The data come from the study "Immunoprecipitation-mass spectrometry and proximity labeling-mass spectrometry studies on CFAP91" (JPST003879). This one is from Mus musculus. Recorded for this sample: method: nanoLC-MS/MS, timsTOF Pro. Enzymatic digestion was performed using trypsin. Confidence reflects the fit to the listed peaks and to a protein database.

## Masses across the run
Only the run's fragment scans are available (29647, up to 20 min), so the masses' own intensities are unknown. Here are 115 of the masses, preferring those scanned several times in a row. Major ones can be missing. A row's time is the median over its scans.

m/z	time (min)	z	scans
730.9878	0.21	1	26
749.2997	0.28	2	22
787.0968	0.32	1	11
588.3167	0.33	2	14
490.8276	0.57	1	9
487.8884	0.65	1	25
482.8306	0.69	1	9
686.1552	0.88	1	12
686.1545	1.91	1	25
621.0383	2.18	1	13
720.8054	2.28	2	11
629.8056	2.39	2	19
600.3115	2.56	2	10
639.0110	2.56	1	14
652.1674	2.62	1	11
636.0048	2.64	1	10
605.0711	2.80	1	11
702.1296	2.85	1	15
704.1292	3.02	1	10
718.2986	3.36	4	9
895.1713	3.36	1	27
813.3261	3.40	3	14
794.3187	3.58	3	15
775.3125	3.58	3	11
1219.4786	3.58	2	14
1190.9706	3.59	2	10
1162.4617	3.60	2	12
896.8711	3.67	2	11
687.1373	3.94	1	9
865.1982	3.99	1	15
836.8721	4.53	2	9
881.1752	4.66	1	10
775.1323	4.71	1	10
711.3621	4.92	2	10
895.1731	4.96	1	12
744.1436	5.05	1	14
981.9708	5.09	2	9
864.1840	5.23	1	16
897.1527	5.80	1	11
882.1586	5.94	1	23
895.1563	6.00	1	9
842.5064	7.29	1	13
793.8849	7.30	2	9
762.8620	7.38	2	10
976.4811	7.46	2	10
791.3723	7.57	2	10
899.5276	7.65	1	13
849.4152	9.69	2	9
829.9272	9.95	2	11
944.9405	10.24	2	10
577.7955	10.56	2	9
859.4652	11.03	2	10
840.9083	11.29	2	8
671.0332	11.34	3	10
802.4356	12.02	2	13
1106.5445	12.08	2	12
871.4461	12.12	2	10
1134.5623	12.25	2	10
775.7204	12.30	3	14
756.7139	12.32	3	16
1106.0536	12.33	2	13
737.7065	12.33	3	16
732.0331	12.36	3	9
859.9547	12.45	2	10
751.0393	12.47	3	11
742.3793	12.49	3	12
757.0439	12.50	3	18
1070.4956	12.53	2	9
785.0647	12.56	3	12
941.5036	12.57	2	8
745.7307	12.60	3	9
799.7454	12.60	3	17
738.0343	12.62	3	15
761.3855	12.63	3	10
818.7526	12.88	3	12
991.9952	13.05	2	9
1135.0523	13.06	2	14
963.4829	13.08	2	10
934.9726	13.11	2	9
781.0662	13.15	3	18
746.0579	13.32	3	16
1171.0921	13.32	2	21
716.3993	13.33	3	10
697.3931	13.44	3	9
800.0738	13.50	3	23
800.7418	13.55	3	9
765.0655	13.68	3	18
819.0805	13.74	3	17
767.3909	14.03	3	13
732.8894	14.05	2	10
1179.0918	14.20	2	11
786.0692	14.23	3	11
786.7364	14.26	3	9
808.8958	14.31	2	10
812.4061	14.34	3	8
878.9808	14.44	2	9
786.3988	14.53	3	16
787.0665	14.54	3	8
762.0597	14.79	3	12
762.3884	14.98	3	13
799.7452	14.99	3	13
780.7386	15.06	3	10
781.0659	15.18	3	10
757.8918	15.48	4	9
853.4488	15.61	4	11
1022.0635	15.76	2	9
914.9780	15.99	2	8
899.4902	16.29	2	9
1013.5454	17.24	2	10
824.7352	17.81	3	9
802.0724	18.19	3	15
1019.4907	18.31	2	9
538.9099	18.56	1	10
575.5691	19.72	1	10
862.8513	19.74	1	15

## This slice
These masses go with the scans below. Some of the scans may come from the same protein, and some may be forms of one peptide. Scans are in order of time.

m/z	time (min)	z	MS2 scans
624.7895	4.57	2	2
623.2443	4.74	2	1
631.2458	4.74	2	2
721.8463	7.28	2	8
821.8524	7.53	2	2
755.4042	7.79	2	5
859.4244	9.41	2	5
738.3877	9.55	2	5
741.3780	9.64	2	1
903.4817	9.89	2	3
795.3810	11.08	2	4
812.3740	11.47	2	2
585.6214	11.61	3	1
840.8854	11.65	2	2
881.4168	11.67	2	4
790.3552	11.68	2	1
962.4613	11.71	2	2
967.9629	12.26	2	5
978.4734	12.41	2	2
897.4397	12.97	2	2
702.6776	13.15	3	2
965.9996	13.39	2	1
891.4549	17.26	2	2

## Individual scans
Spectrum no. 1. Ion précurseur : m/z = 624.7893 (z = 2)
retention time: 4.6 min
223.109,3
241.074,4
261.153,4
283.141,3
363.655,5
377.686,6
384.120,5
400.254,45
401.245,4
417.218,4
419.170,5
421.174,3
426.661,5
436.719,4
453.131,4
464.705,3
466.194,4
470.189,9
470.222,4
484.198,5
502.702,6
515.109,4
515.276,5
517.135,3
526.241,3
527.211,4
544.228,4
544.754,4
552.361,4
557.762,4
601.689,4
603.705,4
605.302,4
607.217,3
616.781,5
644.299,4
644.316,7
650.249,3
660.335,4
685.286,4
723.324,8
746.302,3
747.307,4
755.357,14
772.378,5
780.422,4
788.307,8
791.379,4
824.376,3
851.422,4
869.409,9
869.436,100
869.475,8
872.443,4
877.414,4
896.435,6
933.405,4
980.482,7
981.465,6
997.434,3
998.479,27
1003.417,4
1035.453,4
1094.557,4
Peak labels: 869.436 -> y8, 400.254 -> y4, 998.479 -> y9, 755.357 -> y7-NH3, 470.189 -> PQED internal, 644.316 -> y6, 980.482 -> y9-H2O, 981.465 -> y9-NH3, 377.686 -> y7-H2O 2+, 484.198 -> EPQE internal, 515.276 -> y5, 772.378 -> y7, 851.422 -> y8-H2O, 1003.417 -> b9, 223.109 -> a2
Matches: {"SYEPQEDPGVK": "99%"}
Source protein: Transaldolase (Taldo1, Q93092)

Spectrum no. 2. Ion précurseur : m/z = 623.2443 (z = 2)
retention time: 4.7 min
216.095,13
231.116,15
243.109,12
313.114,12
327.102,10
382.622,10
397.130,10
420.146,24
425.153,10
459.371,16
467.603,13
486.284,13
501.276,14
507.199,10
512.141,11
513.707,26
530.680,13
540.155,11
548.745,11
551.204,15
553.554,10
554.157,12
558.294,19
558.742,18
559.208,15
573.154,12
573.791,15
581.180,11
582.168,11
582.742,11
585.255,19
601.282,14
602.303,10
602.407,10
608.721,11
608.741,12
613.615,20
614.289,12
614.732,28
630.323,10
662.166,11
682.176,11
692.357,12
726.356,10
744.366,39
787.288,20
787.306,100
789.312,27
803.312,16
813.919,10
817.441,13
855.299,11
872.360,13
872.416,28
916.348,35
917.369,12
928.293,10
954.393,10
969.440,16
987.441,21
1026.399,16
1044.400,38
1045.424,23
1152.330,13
Peak labels: 787.306 -> y6, 1044.400 -> y8, 916.348 -> y7, 614.732 -> p-NH3 2+, 513.707 -> y8-H2O 2+, 585.255 -> y4, 1026.399 -> y8-H2O, 313.114 -> b3-NH3
Matches: {"SNQESDC(cam)MFK": "90%"}
Source protein: Glycerol-3-phosphate phosphatase (Pgp, Q8CHP8)

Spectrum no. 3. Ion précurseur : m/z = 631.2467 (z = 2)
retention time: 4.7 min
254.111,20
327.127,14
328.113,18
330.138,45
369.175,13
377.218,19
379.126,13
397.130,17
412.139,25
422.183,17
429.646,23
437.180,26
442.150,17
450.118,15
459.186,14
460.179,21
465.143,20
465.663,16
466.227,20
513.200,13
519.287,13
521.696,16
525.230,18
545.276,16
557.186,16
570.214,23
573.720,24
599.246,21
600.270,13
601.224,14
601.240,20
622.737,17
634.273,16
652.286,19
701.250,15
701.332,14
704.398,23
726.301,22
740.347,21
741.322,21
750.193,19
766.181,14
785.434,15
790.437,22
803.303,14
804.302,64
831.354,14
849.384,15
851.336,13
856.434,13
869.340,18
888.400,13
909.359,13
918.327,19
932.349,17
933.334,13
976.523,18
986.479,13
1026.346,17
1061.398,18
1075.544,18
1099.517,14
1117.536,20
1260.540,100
Peak labels: 330.138 -> b3, 599.246 -> p-CH4SO 2+, 601.240 -> y4, 377.218 -> y3-CH4SO, 932.349 -> y7, 442.150 -> b4-NH3, 622.737 -> p-NH3 2+, 521.696 -> y8-H2O 2+, 459.186 -> b4, 803.303 -> y6
Matches: {"SNQESDC(cam)M(ox)FK": "90%"}
Source protein: Glycerol-3-phosphate phosphatase (Pgp, Q8CHP8)

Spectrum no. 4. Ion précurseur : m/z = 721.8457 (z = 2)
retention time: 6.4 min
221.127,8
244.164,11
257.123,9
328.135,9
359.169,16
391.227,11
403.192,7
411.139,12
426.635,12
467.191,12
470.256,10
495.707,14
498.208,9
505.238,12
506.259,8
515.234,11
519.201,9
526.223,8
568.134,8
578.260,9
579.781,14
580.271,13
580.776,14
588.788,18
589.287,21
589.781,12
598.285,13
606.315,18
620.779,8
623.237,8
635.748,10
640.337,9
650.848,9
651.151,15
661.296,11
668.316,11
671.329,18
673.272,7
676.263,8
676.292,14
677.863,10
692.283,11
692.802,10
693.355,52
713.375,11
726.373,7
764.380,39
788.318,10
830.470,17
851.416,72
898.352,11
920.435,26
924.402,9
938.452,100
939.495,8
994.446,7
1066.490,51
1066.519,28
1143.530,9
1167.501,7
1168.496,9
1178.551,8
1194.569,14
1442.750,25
Peak labels: 938.452 -> y9, 851.416 -> y8, 693.355 -> y6, 764.380 -> y7, 1066.519 -> y10, 920.435 -> y9-H2O, 589.287 -> y5-NH3, 606.315 -> y5, 588.788 -> y11-H2O 2+, 671.329 -> y12 2+, 359.169 -> b3-H2O, 1194.569 -> y11, 505.238 -> b4, 391.227 -> y3, 244.164 -> y2, 661.296 -> b6-H2O, 257.123 -> QQ internal, 924.402 -> b9, 221.127 -> a2
Matches: {"TFQQSSASSQFPK": "99%"}
Source protein: Testis expressed gene 16 (Tex16, F6Z198)

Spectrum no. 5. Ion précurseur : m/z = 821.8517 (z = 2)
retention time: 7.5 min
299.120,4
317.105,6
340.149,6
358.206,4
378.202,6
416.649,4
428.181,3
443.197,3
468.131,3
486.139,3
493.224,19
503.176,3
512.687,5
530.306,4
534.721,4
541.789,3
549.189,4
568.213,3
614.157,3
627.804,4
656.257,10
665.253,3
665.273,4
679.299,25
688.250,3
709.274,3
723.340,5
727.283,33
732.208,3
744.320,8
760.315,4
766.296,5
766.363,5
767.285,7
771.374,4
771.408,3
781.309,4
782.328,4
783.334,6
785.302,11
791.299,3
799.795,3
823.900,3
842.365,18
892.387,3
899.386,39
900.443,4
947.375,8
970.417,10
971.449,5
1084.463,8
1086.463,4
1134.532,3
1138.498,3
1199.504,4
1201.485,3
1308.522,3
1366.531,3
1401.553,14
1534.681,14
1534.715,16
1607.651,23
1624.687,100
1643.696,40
Peak labels: 899.386 -> y8, 727.283 -> b7-NH3, 679.299 -> y6, 493.224 -> y5, 842.365 -> y7, 1401.553 -> y13, 970.417 -> y9, 656.257 -> b6-NH3, 744.320 -> b7, 947.375 -> b9-NH3, 1084.463 -> y10, 340.149 -> b3-NH3, 378.202 -> y4, 783.334 -> b8-H2O, 1199.504 -> y11
Matches: {"QLDSDNAGYWDSSGK": "99%"}
Source protein: Testis expressed gene 16 (Tex16, F6Z198)

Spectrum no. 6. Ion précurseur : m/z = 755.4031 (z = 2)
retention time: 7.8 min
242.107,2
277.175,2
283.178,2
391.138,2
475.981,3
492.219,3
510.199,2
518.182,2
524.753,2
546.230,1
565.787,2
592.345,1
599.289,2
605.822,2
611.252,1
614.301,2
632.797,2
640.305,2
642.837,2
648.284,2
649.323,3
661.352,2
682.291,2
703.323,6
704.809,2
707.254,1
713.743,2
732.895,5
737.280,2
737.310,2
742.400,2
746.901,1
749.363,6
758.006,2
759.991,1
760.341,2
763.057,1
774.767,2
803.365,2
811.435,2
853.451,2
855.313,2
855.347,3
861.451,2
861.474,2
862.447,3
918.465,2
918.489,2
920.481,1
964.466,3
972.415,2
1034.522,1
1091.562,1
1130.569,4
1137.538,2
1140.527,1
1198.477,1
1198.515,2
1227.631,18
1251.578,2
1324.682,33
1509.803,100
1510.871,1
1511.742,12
Peak labels: 1324.682 -> y12, 1227.631 -> y11, 1130.569 -> y10, 649.323 -> b6, 861.474 -> y7, 565.787 -> y10 2+, 1137.538 -> b10, 283.178 -> b2, 918.489 -> y8, 746.901 -> p-NH3 2+
Matches: {"(cam)-KPPPDGPYVEVVR": "60%", "K(cam)PPPDGPYVEVVR": "25%"}
Source protein: Glutathione S-transferase A4 (Gsta4, P24472)

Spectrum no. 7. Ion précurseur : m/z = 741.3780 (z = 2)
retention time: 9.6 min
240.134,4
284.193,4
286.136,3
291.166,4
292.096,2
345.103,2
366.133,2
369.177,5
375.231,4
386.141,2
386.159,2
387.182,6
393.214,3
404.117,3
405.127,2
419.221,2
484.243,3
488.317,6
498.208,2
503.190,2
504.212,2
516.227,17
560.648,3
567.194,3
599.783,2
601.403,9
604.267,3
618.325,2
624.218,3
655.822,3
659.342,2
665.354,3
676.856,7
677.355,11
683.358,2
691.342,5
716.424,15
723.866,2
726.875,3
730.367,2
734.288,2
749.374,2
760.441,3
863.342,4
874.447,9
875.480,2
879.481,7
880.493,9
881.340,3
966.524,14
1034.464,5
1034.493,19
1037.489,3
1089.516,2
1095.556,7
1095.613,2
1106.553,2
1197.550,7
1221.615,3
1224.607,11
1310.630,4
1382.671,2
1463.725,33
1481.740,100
Peak labels: 1481.740 -> p, 516.227 -> b4, 716.424 -> y6, 966.524 -> y8, 1224.607 -> y10, 677.355 -> y11 2+ isotope, 601.403 -> y5, 676.856 -> y11 2+, 879.481 -> y7, 1095.556 -> y9, 387.182 -> b3, 488.317 -> y4, 369.177 -> b3-H2O, 863.342 -> b7-H2O, 240.134 -> b2-H2O, 375.231 -> y3, 881.340 -> b7, 498.208 -> b4-H2O, 1089.516 -> b9-H2O
Matches: {"EKEESYDLILSR": "99%"}
Source protein: Glutathione S-transferase A4 (Gsta4, P24472)
Apparently also in the isolation window: VALYC(cam)DQVLQGSK/2 at m/z 740.88, with 284.193 -> b3, 291.166 -> y3, 419.221 -> y4, 1034.493 -> y9, 1197.550 -> y10, 1310.630 -> y11

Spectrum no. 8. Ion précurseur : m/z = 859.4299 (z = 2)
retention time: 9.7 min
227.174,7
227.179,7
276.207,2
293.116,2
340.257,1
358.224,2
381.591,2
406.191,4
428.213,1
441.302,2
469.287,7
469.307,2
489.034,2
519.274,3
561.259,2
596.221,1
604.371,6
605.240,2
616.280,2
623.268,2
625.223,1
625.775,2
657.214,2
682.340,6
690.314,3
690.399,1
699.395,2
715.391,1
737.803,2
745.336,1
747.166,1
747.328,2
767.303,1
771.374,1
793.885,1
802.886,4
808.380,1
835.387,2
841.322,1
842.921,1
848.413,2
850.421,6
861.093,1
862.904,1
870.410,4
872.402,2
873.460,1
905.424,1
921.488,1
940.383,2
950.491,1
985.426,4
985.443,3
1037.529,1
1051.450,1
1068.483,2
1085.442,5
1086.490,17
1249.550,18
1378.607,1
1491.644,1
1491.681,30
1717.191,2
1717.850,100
Peak labels: 1717.850 -> p, 1491.681 -> y12, 1249.550 -> y10, 1086.490 -> y9, 227.174 -> b2, 850.421 -> p-H2O 2+, 682.340 -> y5, 802.886 -> y13 2+, 870.410 -> y7, 519.274 -> y4, 985.443 -> y8, 1068.483 -> y9-H2O, 616.280 -> y10-H2O 2+, 469.307 -> b4, 441.302 -> a4, 1378.607 -> y11, 793.885 -> y13-H2O 2+, 340.257 -> b3, 715.391 -> b6-H2O
Matches: {"LLLEYTDTSYEDKK": "99%"}
Source protein: Glutathione S-transferase Mu 2 (Gstm2, P15626)

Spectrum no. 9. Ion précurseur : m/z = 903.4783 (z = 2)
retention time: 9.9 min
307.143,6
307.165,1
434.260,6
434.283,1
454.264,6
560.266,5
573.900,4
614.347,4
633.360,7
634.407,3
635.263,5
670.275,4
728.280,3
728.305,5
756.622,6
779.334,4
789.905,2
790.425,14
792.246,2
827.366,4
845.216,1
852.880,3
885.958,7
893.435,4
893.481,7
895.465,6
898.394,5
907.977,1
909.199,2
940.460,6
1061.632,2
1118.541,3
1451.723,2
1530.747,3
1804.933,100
Peak labels: 307.143 -> y2, 940.460 -> y8, 728.305 -> y6, 827.366 -> y7, 789.905 -> y14 2+, 1061.632 -> b10-NH3
Matches: {"NLKPSNIVLVNSGYC(cam)K": "90%"}
Source protein: Serine/threonine kinase-like domain-containing protein STKLD1 (Stkld1, Q80YS9)

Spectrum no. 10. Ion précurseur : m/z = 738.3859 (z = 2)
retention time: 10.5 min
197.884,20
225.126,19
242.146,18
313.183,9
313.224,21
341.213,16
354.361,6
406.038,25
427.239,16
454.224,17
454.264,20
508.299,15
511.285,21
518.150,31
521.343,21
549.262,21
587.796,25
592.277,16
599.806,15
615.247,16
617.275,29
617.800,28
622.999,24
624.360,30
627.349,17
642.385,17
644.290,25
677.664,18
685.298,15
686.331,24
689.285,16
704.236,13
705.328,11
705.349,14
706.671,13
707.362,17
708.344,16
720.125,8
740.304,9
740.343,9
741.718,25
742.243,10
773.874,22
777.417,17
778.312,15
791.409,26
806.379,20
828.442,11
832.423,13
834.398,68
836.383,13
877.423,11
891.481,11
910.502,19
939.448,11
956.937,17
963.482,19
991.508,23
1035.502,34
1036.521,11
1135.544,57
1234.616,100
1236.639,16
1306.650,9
Peak labels: 1234.616 -> y12, 834.398 -> y8, 1135.544 -> y11, 624.360 -> b6-H2O, 549.262 -> y5, 511.285 -> b5-H2O, 313.224 -> a3, 242.146 -> b2, 642.385 -> b6, 341.213 -> b3, 705.349 -> y7, 828.442 -> b8
Matches: {"(cam)-LAVTSLEGVGESTR": "40%", "another sequence or form": "60%"}
Source protein: NADPH:adrenodoxin oxidoreductase, mitochondrial (Fdxr, Q61578), if the peptide is right

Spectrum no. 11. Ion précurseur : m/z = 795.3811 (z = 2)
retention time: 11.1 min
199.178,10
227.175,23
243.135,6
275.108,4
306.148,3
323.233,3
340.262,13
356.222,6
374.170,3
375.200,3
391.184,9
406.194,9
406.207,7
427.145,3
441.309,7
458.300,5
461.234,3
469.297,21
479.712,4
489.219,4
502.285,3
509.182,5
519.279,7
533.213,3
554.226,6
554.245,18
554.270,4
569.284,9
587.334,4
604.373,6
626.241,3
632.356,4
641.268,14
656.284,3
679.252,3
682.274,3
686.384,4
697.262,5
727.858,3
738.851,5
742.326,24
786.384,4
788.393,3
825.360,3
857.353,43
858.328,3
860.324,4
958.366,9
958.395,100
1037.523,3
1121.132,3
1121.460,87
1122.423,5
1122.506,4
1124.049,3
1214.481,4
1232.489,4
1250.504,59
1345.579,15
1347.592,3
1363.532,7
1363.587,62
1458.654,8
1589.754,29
Relative to scan 8, the neutral mass is about 128.10 Da lighter. Recurring here: scan 8's b2, b3 and b4. Shifted by that mass: scan 8's y4 to 391.184 (y3 here), y5 to 554.245 (y4 here), y7 to 742.326 (y6 here), y8 to 857.353 (y7 here), y9 to 958.395 (y8 here).
Peak labels: 958.395 -> y8, 1121.460 -> y9, 1363.587 -> y11, 1250.504 -> y10, 857.353 -> y7, 1589.754 -> p, 742.326 -> y6, 227.175 -> b2, 469.297 -> b4, 554.245 -> y4, 1345.579 -> y11-H2O, 641.268 -> y5, 340.262 -> b3, 199.178 -> a2, 406.194 -> LEY internal, 391.184 -> y3, 1458.654 -> y12-H2O, 519.279 -> LLEY internal, 441.309 -> a4, 604.373 -> a5, 243.135 -> LE internal, 738.851 -> y12 2+, 632.356 -> b5, 1232.489 -> y10-H2O, 786.384 -> p-H2O 2+, 479.712 -> y8 2+
Matches: {"LLLEYTDTSYEDK": "99%"}
Source protein: Glutathione S-transferase Mu 2 (Gstm2, P15626)

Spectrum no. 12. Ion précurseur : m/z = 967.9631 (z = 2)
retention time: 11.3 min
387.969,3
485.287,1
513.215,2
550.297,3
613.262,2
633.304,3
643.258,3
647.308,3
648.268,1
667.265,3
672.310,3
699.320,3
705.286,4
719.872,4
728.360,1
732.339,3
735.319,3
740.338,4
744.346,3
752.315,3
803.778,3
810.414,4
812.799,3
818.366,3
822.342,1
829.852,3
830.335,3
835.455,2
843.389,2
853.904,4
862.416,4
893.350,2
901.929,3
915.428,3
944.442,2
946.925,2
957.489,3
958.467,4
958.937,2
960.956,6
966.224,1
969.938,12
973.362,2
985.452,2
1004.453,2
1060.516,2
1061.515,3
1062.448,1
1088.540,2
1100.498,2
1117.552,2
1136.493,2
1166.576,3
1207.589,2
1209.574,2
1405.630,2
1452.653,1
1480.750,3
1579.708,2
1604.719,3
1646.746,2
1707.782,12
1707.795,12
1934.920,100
Peak labels: 1934.920 -> p, 1707.795 -> y14, 705.286 -> y6, 818.366 -> y7, 901.929 -> y15-H2O 2+, 1060.516 -> y9, 1207.589 -> y10, 1004.453 -> b8, 1117.552 -> b9, 1579.708 -> y13, 728.360 -> b6
Matches: {"NLKQEDFELLC(cam)PDGTR": "90%"}
Source protein: Serotransferrin (Tf, Q921I1)

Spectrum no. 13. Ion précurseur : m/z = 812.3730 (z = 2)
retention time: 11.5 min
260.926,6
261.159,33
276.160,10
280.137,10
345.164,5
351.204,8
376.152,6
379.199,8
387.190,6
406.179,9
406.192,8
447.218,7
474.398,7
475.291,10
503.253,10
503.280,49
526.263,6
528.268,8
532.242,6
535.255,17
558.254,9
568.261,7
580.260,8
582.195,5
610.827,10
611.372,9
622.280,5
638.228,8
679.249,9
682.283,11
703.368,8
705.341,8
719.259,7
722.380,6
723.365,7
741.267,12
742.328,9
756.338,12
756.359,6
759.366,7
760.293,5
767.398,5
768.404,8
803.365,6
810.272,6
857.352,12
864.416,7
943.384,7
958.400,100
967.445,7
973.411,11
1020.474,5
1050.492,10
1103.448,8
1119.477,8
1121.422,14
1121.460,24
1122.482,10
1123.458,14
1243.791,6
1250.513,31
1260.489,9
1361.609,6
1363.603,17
Peak labels: 958.400 -> y8, 503.280 -> b4, 261.159 -> b2, 1250.513 -> y10, 1121.460 -> y9, 1363.603 -> y11, 857.352 -> y7, 276.160 -> y2, 475.291 -> a4, 742.328 -> y6, 1103.448 -> y9-H2O, 864.416 -> b7-H2O, 568.261 -> y4, 803.365 -> p-H2O 2+, 387.190 -> y3-H2O, 767.398 -> b6
Matches: {"LFLEYTDSSYEEK": "99%"}
Source protein: Glutathione S-transferase Mu 7 (Gstm7, Q80W21)

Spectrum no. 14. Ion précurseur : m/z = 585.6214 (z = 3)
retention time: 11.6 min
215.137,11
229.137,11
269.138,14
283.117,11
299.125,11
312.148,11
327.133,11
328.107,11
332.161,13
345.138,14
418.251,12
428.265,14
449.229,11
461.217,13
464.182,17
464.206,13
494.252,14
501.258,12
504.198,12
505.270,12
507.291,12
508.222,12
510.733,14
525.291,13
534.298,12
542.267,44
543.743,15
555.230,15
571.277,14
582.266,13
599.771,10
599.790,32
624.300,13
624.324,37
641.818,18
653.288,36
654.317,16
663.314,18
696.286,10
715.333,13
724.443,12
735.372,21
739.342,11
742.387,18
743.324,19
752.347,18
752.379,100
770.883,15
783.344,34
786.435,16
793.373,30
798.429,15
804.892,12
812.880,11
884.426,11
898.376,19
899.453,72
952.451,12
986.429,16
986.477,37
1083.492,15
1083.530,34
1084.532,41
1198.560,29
Peak labels: 752.379 -> y6, 899.453 -> y7, 542.267 -> y9 2+, 1084.532 -> y9 isotope, 986.477 -> y8, 624.324 -> y5, 1083.530 -> y9, 599.790 -> y10 2+, 1198.560 -> y10, 752.347 -> b7-NH3, 986.429 -> b9-NH3, 654.317 -> b6-H2O, 345.138 -> b3, 332.161 -> PSF internal, 327.133 -> b3-H2O
Matches: {"NTELVDPSFQWHGPK": "99%"}
Source protein: Zona pellucida-binding protein 1 (Zpbp, Q62522)

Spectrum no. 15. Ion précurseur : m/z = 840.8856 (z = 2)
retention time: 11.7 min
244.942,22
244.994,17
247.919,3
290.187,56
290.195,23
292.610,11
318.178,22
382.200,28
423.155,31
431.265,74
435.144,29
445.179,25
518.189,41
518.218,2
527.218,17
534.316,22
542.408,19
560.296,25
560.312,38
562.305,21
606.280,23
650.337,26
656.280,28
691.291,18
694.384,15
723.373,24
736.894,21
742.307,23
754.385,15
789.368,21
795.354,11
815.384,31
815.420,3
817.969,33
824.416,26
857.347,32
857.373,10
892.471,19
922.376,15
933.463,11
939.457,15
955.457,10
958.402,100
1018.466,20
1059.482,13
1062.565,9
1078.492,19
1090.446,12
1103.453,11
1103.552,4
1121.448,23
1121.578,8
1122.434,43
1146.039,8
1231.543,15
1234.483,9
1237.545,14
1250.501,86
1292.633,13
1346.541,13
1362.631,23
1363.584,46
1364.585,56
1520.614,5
Compared with scan 13, this peptide measures about 57.03 Da heavier. The peaks in common include scan 13's y7, y8, y9, y10 and y11. Shifted by that mass: scan 13's b2 to 318.178, b4 to 560.312, b6 to 824.416.
Peak labels: 958.402 -> y8, 1250.501 -> y10, 431.265 -> b3, 1364.585 -> y11 isotope, 290.187 -> a2, 1363.584 -> y11, 560.312 -> b4, 857.347 -> y7, 824.416 -> b6, 723.373 -> b5, 1121.448 -> y9, 318.178 -> b2, 939.457 -> b7, 1346.541 -> y11-NH3, 1103.453 -> y9-H2O
Matches: {"(cam)-LFLEYTDSSYEEK": "75%", "another sequence or form": "25%"}
Source protein: Glutathione S-transferase Mu 7 (Gstm7, Q80W21), if the peptide is right

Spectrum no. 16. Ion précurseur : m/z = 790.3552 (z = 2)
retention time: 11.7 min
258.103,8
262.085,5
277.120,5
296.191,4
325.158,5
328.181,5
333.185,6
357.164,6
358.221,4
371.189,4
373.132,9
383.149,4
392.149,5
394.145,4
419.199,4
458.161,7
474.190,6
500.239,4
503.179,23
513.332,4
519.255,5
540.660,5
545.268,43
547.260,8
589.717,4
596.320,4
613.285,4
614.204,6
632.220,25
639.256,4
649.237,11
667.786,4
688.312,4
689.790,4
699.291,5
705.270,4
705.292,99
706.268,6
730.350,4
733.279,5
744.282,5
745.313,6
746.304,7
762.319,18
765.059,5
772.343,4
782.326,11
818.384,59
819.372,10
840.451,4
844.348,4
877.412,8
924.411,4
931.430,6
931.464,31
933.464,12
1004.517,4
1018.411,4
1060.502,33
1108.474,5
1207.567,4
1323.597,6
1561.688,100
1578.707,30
Compared with scan 12, the neutral mass is about 355.22 Da lighter. The peaks in common include that scan's y6, y7, y9 and y10. Shifted by that mass: scan 12's b8 to 649.237 (b5 here), b9 to 762.319 (b6 here).
Peak labels: 705.292 -> y6, 818.384 -> y7, 545.268 -> y5, 1060.502 -> y9, 931.464 -> y8, 632.220 -> b5-NH3, 503.179 -> b4-NH3, 762.319 -> b6, 649.237 -> b5, 373.132 -> b3, 258.103 -> b2, 745.313 -> b6-NH3, 333.185 -> y3, 1018.411 -> b8-NH3, 1207.567 -> y10
Matches: {"QEDFELLC(cam)PDGTR": "99%"}
Source protein: Serotransferrin (Tf, Q921I1)

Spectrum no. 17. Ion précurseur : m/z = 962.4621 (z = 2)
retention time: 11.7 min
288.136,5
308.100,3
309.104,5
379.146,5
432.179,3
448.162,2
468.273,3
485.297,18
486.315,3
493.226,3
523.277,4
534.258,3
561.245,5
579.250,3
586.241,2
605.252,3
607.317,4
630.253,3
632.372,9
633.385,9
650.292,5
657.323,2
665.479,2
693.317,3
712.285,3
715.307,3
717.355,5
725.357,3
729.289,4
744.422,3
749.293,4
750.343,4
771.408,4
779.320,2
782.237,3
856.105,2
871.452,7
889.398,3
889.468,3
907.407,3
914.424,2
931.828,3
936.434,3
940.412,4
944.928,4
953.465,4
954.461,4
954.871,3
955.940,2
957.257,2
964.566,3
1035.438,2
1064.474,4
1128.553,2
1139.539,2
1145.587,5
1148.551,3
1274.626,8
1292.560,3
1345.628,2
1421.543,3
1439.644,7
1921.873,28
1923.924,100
Peak labels: 1923.924 -> p, 485.297 -> y4, 632.372 -> y5, 1274.626 -> y10, 871.452 -> y7-H2O, 1439.644 -> b12, 650.292 -> b6, 379.146 -> b3, 561.245 -> b5-H2O, 1145.587 -> y9, 953.465 -> p-H2O 2+, 889.398 -> b8-H2O, 308.100 -> b2, 1292.560 -> b11, 579.250 -> b5, 468.273 -> y4-NH3, 889.468 -> y7, 907.407 -> b8, 779.320 -> b7, 1128.553 -> y9-NH3, 1035.438 -> b9
Matches: {"FC(cam)ALSAEQQEQFPLQK": "98%"}
Source protein: Inactive peptidyl-prolyl cis-trans isomerase FKBP6 (Fkbp6, Q91XW8)

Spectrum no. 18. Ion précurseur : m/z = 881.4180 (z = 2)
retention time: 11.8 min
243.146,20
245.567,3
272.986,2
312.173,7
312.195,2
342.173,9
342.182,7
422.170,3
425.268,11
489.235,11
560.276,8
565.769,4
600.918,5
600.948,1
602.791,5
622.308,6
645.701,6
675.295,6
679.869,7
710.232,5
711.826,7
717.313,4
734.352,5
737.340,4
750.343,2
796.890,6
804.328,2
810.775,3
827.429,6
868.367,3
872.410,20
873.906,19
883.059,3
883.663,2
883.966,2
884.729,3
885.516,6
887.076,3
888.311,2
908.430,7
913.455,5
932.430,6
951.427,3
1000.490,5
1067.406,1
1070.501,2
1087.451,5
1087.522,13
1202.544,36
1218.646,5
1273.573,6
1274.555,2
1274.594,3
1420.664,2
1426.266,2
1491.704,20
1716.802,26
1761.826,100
Peak labels: no assignments
Matches: not identified

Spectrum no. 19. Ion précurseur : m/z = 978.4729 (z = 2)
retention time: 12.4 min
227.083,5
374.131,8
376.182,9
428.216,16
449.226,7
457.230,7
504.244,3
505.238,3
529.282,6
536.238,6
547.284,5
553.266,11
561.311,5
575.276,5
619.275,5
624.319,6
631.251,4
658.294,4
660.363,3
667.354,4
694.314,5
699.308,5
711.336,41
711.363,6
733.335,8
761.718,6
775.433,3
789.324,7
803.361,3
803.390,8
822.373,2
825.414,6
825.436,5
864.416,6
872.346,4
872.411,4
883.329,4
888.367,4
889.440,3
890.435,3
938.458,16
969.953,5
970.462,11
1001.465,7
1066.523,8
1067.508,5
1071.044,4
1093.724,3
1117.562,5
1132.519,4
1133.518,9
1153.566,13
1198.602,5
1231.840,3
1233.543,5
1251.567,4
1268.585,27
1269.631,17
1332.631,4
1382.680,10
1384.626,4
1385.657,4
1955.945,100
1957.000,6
Peak labels: 1955.945 -> p, 711.336 -> y6, 1268.585 -> y11, 428.216 -> b4, 938.458 -> y8, 1153.566 -> y10, 970.462 -> p-NH3 2+ isotope, 553.266 -> y4, 376.182 -> DFL internal, 803.390 -> b7, 1066.523 -> y9, 1001.465 -> b9-NH3, 624.319 -> y5, 536.238 -> y4-NH3, 969.953 -> p-NH3 2+, 547.284 -> a5, 575.276 -> b5, 694.314 -> y6-NH3, 1132.519 -> b10, 1251.567 -> y11-NH3, 872.411 -> b8-H2O, 1332.631 -> b12, 1385.657 -> b13-H2O, 890.435 -> b8, 504.244 -> QDFL internal, 822.373 -> y14 2+
Matches: {"LAQDFLDSQNLSAYNTR": "99%"}
Source protein: Dipeptidyl peptidase 3 (Dpp3, Q99KK7)

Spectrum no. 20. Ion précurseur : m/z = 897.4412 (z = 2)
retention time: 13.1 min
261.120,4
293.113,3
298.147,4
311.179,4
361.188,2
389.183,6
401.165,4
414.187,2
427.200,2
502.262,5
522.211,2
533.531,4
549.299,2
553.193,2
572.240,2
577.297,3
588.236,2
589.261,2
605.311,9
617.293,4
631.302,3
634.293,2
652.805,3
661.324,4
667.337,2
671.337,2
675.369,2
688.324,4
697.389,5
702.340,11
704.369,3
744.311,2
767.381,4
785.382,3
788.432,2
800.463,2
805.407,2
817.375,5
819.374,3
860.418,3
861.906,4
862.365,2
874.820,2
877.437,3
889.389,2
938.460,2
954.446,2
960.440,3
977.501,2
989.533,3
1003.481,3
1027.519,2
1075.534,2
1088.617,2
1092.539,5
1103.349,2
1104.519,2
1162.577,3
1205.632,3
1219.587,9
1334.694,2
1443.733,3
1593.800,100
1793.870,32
Peak labels: 1593.800 -> y14, 1793.870 -> p, 702.340 -> b6, 605.311 -> y5, 389.183 -> PYQ internal, 502.262 -> PYQL internal, 1092.539 -> y10, 817.375 -> b7, 617.293 -> PYQLD internal, 261.120 -> PY internal, 704.369 -> y6, 1003.481 -> b9, 1205.632 -> y11, 1075.534 -> y10-NH3, 589.261 -> b5, 977.501 -> y9, 667.337 -> y12 2+, 572.240 -> b5-NH3
Matches: {"AEPYQLDSVSVEDLTK": "99%"}
Source protein: Testis expressed gene 16 (Tex16, F6Z198)

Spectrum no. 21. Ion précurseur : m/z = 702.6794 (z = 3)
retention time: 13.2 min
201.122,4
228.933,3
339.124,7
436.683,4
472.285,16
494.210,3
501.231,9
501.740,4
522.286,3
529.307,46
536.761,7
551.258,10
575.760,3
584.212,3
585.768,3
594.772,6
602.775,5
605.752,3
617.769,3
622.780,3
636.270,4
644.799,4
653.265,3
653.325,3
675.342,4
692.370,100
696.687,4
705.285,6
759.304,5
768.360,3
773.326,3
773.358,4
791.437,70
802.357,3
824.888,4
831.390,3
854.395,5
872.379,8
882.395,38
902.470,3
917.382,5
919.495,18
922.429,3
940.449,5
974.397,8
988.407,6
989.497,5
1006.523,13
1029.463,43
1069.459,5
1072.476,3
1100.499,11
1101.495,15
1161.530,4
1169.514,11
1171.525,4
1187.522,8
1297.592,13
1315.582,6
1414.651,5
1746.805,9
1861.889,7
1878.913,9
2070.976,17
Peak labels: 692.370 -> y6, 791.437 -> y7, 529.307 -> y5, 1029.463 -> b9, 882.395 -> b8, 919.495 -> y8, 472.285 -> y4, 1101.495 -> b10 isotope, 1006.523 -> y9, 1297.592 -> b12-H2O, 1100.499 -> b10, 1169.514 -> b11-H2O, 1746.805 -> y16-H2O, 1187.522 -> b11, 1315.582 -> b12, 1414.651 -> b13, 854.395 -> a8, 989.497 -> y9-NH3, 675.342 -> y6-NH3, 201.122 -> a2, 902.470 -> y8-NH3, 768.360 -> b7
Matches: {"DIISDHSNFASQVYGPLSR": "75%", "another sequence or form": "25%"}

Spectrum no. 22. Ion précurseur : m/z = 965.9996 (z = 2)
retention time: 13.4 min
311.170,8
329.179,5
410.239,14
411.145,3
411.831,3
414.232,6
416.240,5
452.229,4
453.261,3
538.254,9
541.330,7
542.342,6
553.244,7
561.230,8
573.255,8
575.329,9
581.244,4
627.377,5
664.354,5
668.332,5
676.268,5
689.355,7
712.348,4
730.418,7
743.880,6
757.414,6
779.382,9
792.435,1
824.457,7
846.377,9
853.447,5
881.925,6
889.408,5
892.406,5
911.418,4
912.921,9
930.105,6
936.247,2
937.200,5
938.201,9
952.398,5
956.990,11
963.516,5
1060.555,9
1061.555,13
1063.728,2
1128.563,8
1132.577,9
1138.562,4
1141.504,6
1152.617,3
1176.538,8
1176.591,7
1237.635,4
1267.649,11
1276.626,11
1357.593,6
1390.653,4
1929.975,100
Peak labels: 410.239 -> b4-H2O, 1267.649 -> b12, 1276.626 -> y12, 956.990 -> p-H2O 2+, 1060.555 -> y10, 779.382 -> y7, 311.170 -> b3-H2O, 541.330 -> b5, 743.880 -> y14-NH3 2+, 414.232 -> SVLN internal, 853.447 -> b8-H2O, 963.516 -> y9, 329.179 -> b3, 664.354 -> y6, 1390.653 -> y13, 1152.617 -> b11
Matches: {"(cam)-LASVLNTDPALDSELTSK": "40%", "another sequence or form": "60%"}
Source protein: Dipeptidyl peptidase 3 (Dpp3, Q99KK7), if the peptide is right

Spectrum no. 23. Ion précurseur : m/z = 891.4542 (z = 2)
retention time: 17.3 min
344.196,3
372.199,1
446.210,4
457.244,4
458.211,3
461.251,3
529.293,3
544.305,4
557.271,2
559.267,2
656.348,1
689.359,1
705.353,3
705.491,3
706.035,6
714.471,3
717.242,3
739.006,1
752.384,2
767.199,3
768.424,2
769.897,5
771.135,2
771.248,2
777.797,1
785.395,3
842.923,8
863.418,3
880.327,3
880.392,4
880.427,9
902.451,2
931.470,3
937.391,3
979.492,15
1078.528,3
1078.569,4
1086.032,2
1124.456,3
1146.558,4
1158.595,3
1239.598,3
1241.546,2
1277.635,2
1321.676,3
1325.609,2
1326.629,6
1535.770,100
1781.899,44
Peak labels: 1535.770 -> y13, 1781.899 -> p, 979.492 -> y8, 880.427 -> y7, 1078.569 -> y9, 446.210 -> SC(cam)VV internal, 544.305 -> b5, 461.251 -> y4, 344.196 -> b3, 863.418 -> y7-NH3, 785.395 -> b7-H2O, 1321.676 -> b11, 1158.595 -> b10, 557.271 -> PLSC(cam)V internal, 1325.609 -> y11, 752.384 -> y6
Matches: {"VFPLSC(cam)VVQQYAWGK": "99%"}
Source protein: Mannose-6-phosphate isomerase (Mpi, Q924M7)

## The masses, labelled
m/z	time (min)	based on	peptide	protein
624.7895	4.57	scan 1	SYEPQEDPGVK	Taldo1
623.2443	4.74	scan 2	SNQESDC(cam)MFK	Pgp
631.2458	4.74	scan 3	SNQESDC(cam)M(ox)FK	Pgp
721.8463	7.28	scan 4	TFQQSSASSQFPK	Tex16
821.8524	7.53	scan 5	QLDSDNAGYWDSSGK	Tex16
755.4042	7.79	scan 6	(cam)-KPPPDGPYVEVVR (site uncertain)	Gsta4
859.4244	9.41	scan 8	LLLEYTDTSYEDKK	Gstm2
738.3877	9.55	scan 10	(cam)-LAVTSLEGVGESTR (only a guess)	Fdxr, if the peptide is right
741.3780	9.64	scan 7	EKEESYDLILSR	Gsta4
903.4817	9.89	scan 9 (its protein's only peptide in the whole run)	NLKPSNIVLVNSGYC(cam)K	Stkld1 (rests on one peptide)
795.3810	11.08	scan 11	LLLEYTDTSYEDK	Gstm2
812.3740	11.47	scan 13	LFLEYTDSSYEEK	Gstm7
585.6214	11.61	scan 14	NTELVDPSFQWHGPK	Zpbp
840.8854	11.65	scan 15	(cam)-LFLEYTDSSYEEK (uncertain)	Gstm7, if the peptide is right
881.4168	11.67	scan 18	unknown	-
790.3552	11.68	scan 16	QEDFELLC(cam)PDGTR	Tf
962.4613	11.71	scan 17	FC(cam)ALSAEQQEQFPLQK	Fkbp6
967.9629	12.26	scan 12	NLKQEDFELLC(cam)PDGTR	Tf
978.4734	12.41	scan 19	LAQDFLDSQNLSAYNTR	Dpp3
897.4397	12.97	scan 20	AEPYQLDSVSVEDLTK	Tex16
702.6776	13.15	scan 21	DIISDHSNFASQVYGPLSR (uncertain)	-
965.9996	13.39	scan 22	(cam)-LASVLNTDPALDSELTSK (only a guess)	Dpp3, if the peptide is right
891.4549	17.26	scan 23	VFPLSC(cam)VVQQYAWGK	Mpi

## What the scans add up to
- Scans 4, 5 and 20: 3 peptides of Testis expressed gene 16 (Tex16, F6Z198). These scans cover residues 220-235, 383-395 and 455-469 of its 1435 residues.
- Scans 6 and 7: 2 peptides of Glutathione S-transferase A4 (Gsta4, P24472). These scans cover residues 116-127 and 205-217 of its 222 residues.
- Scans 8 and 11: 2 peptides of Glutathione S-transferase Mu 2 (Gstm2, P15626). These scans cover residues 19-32 of its 218 residues.
- Scans 12 and 16: 2 peptides of Serotransferrin (Tf, Q921I1). These scans cover residues 573-588 of its 697 residues.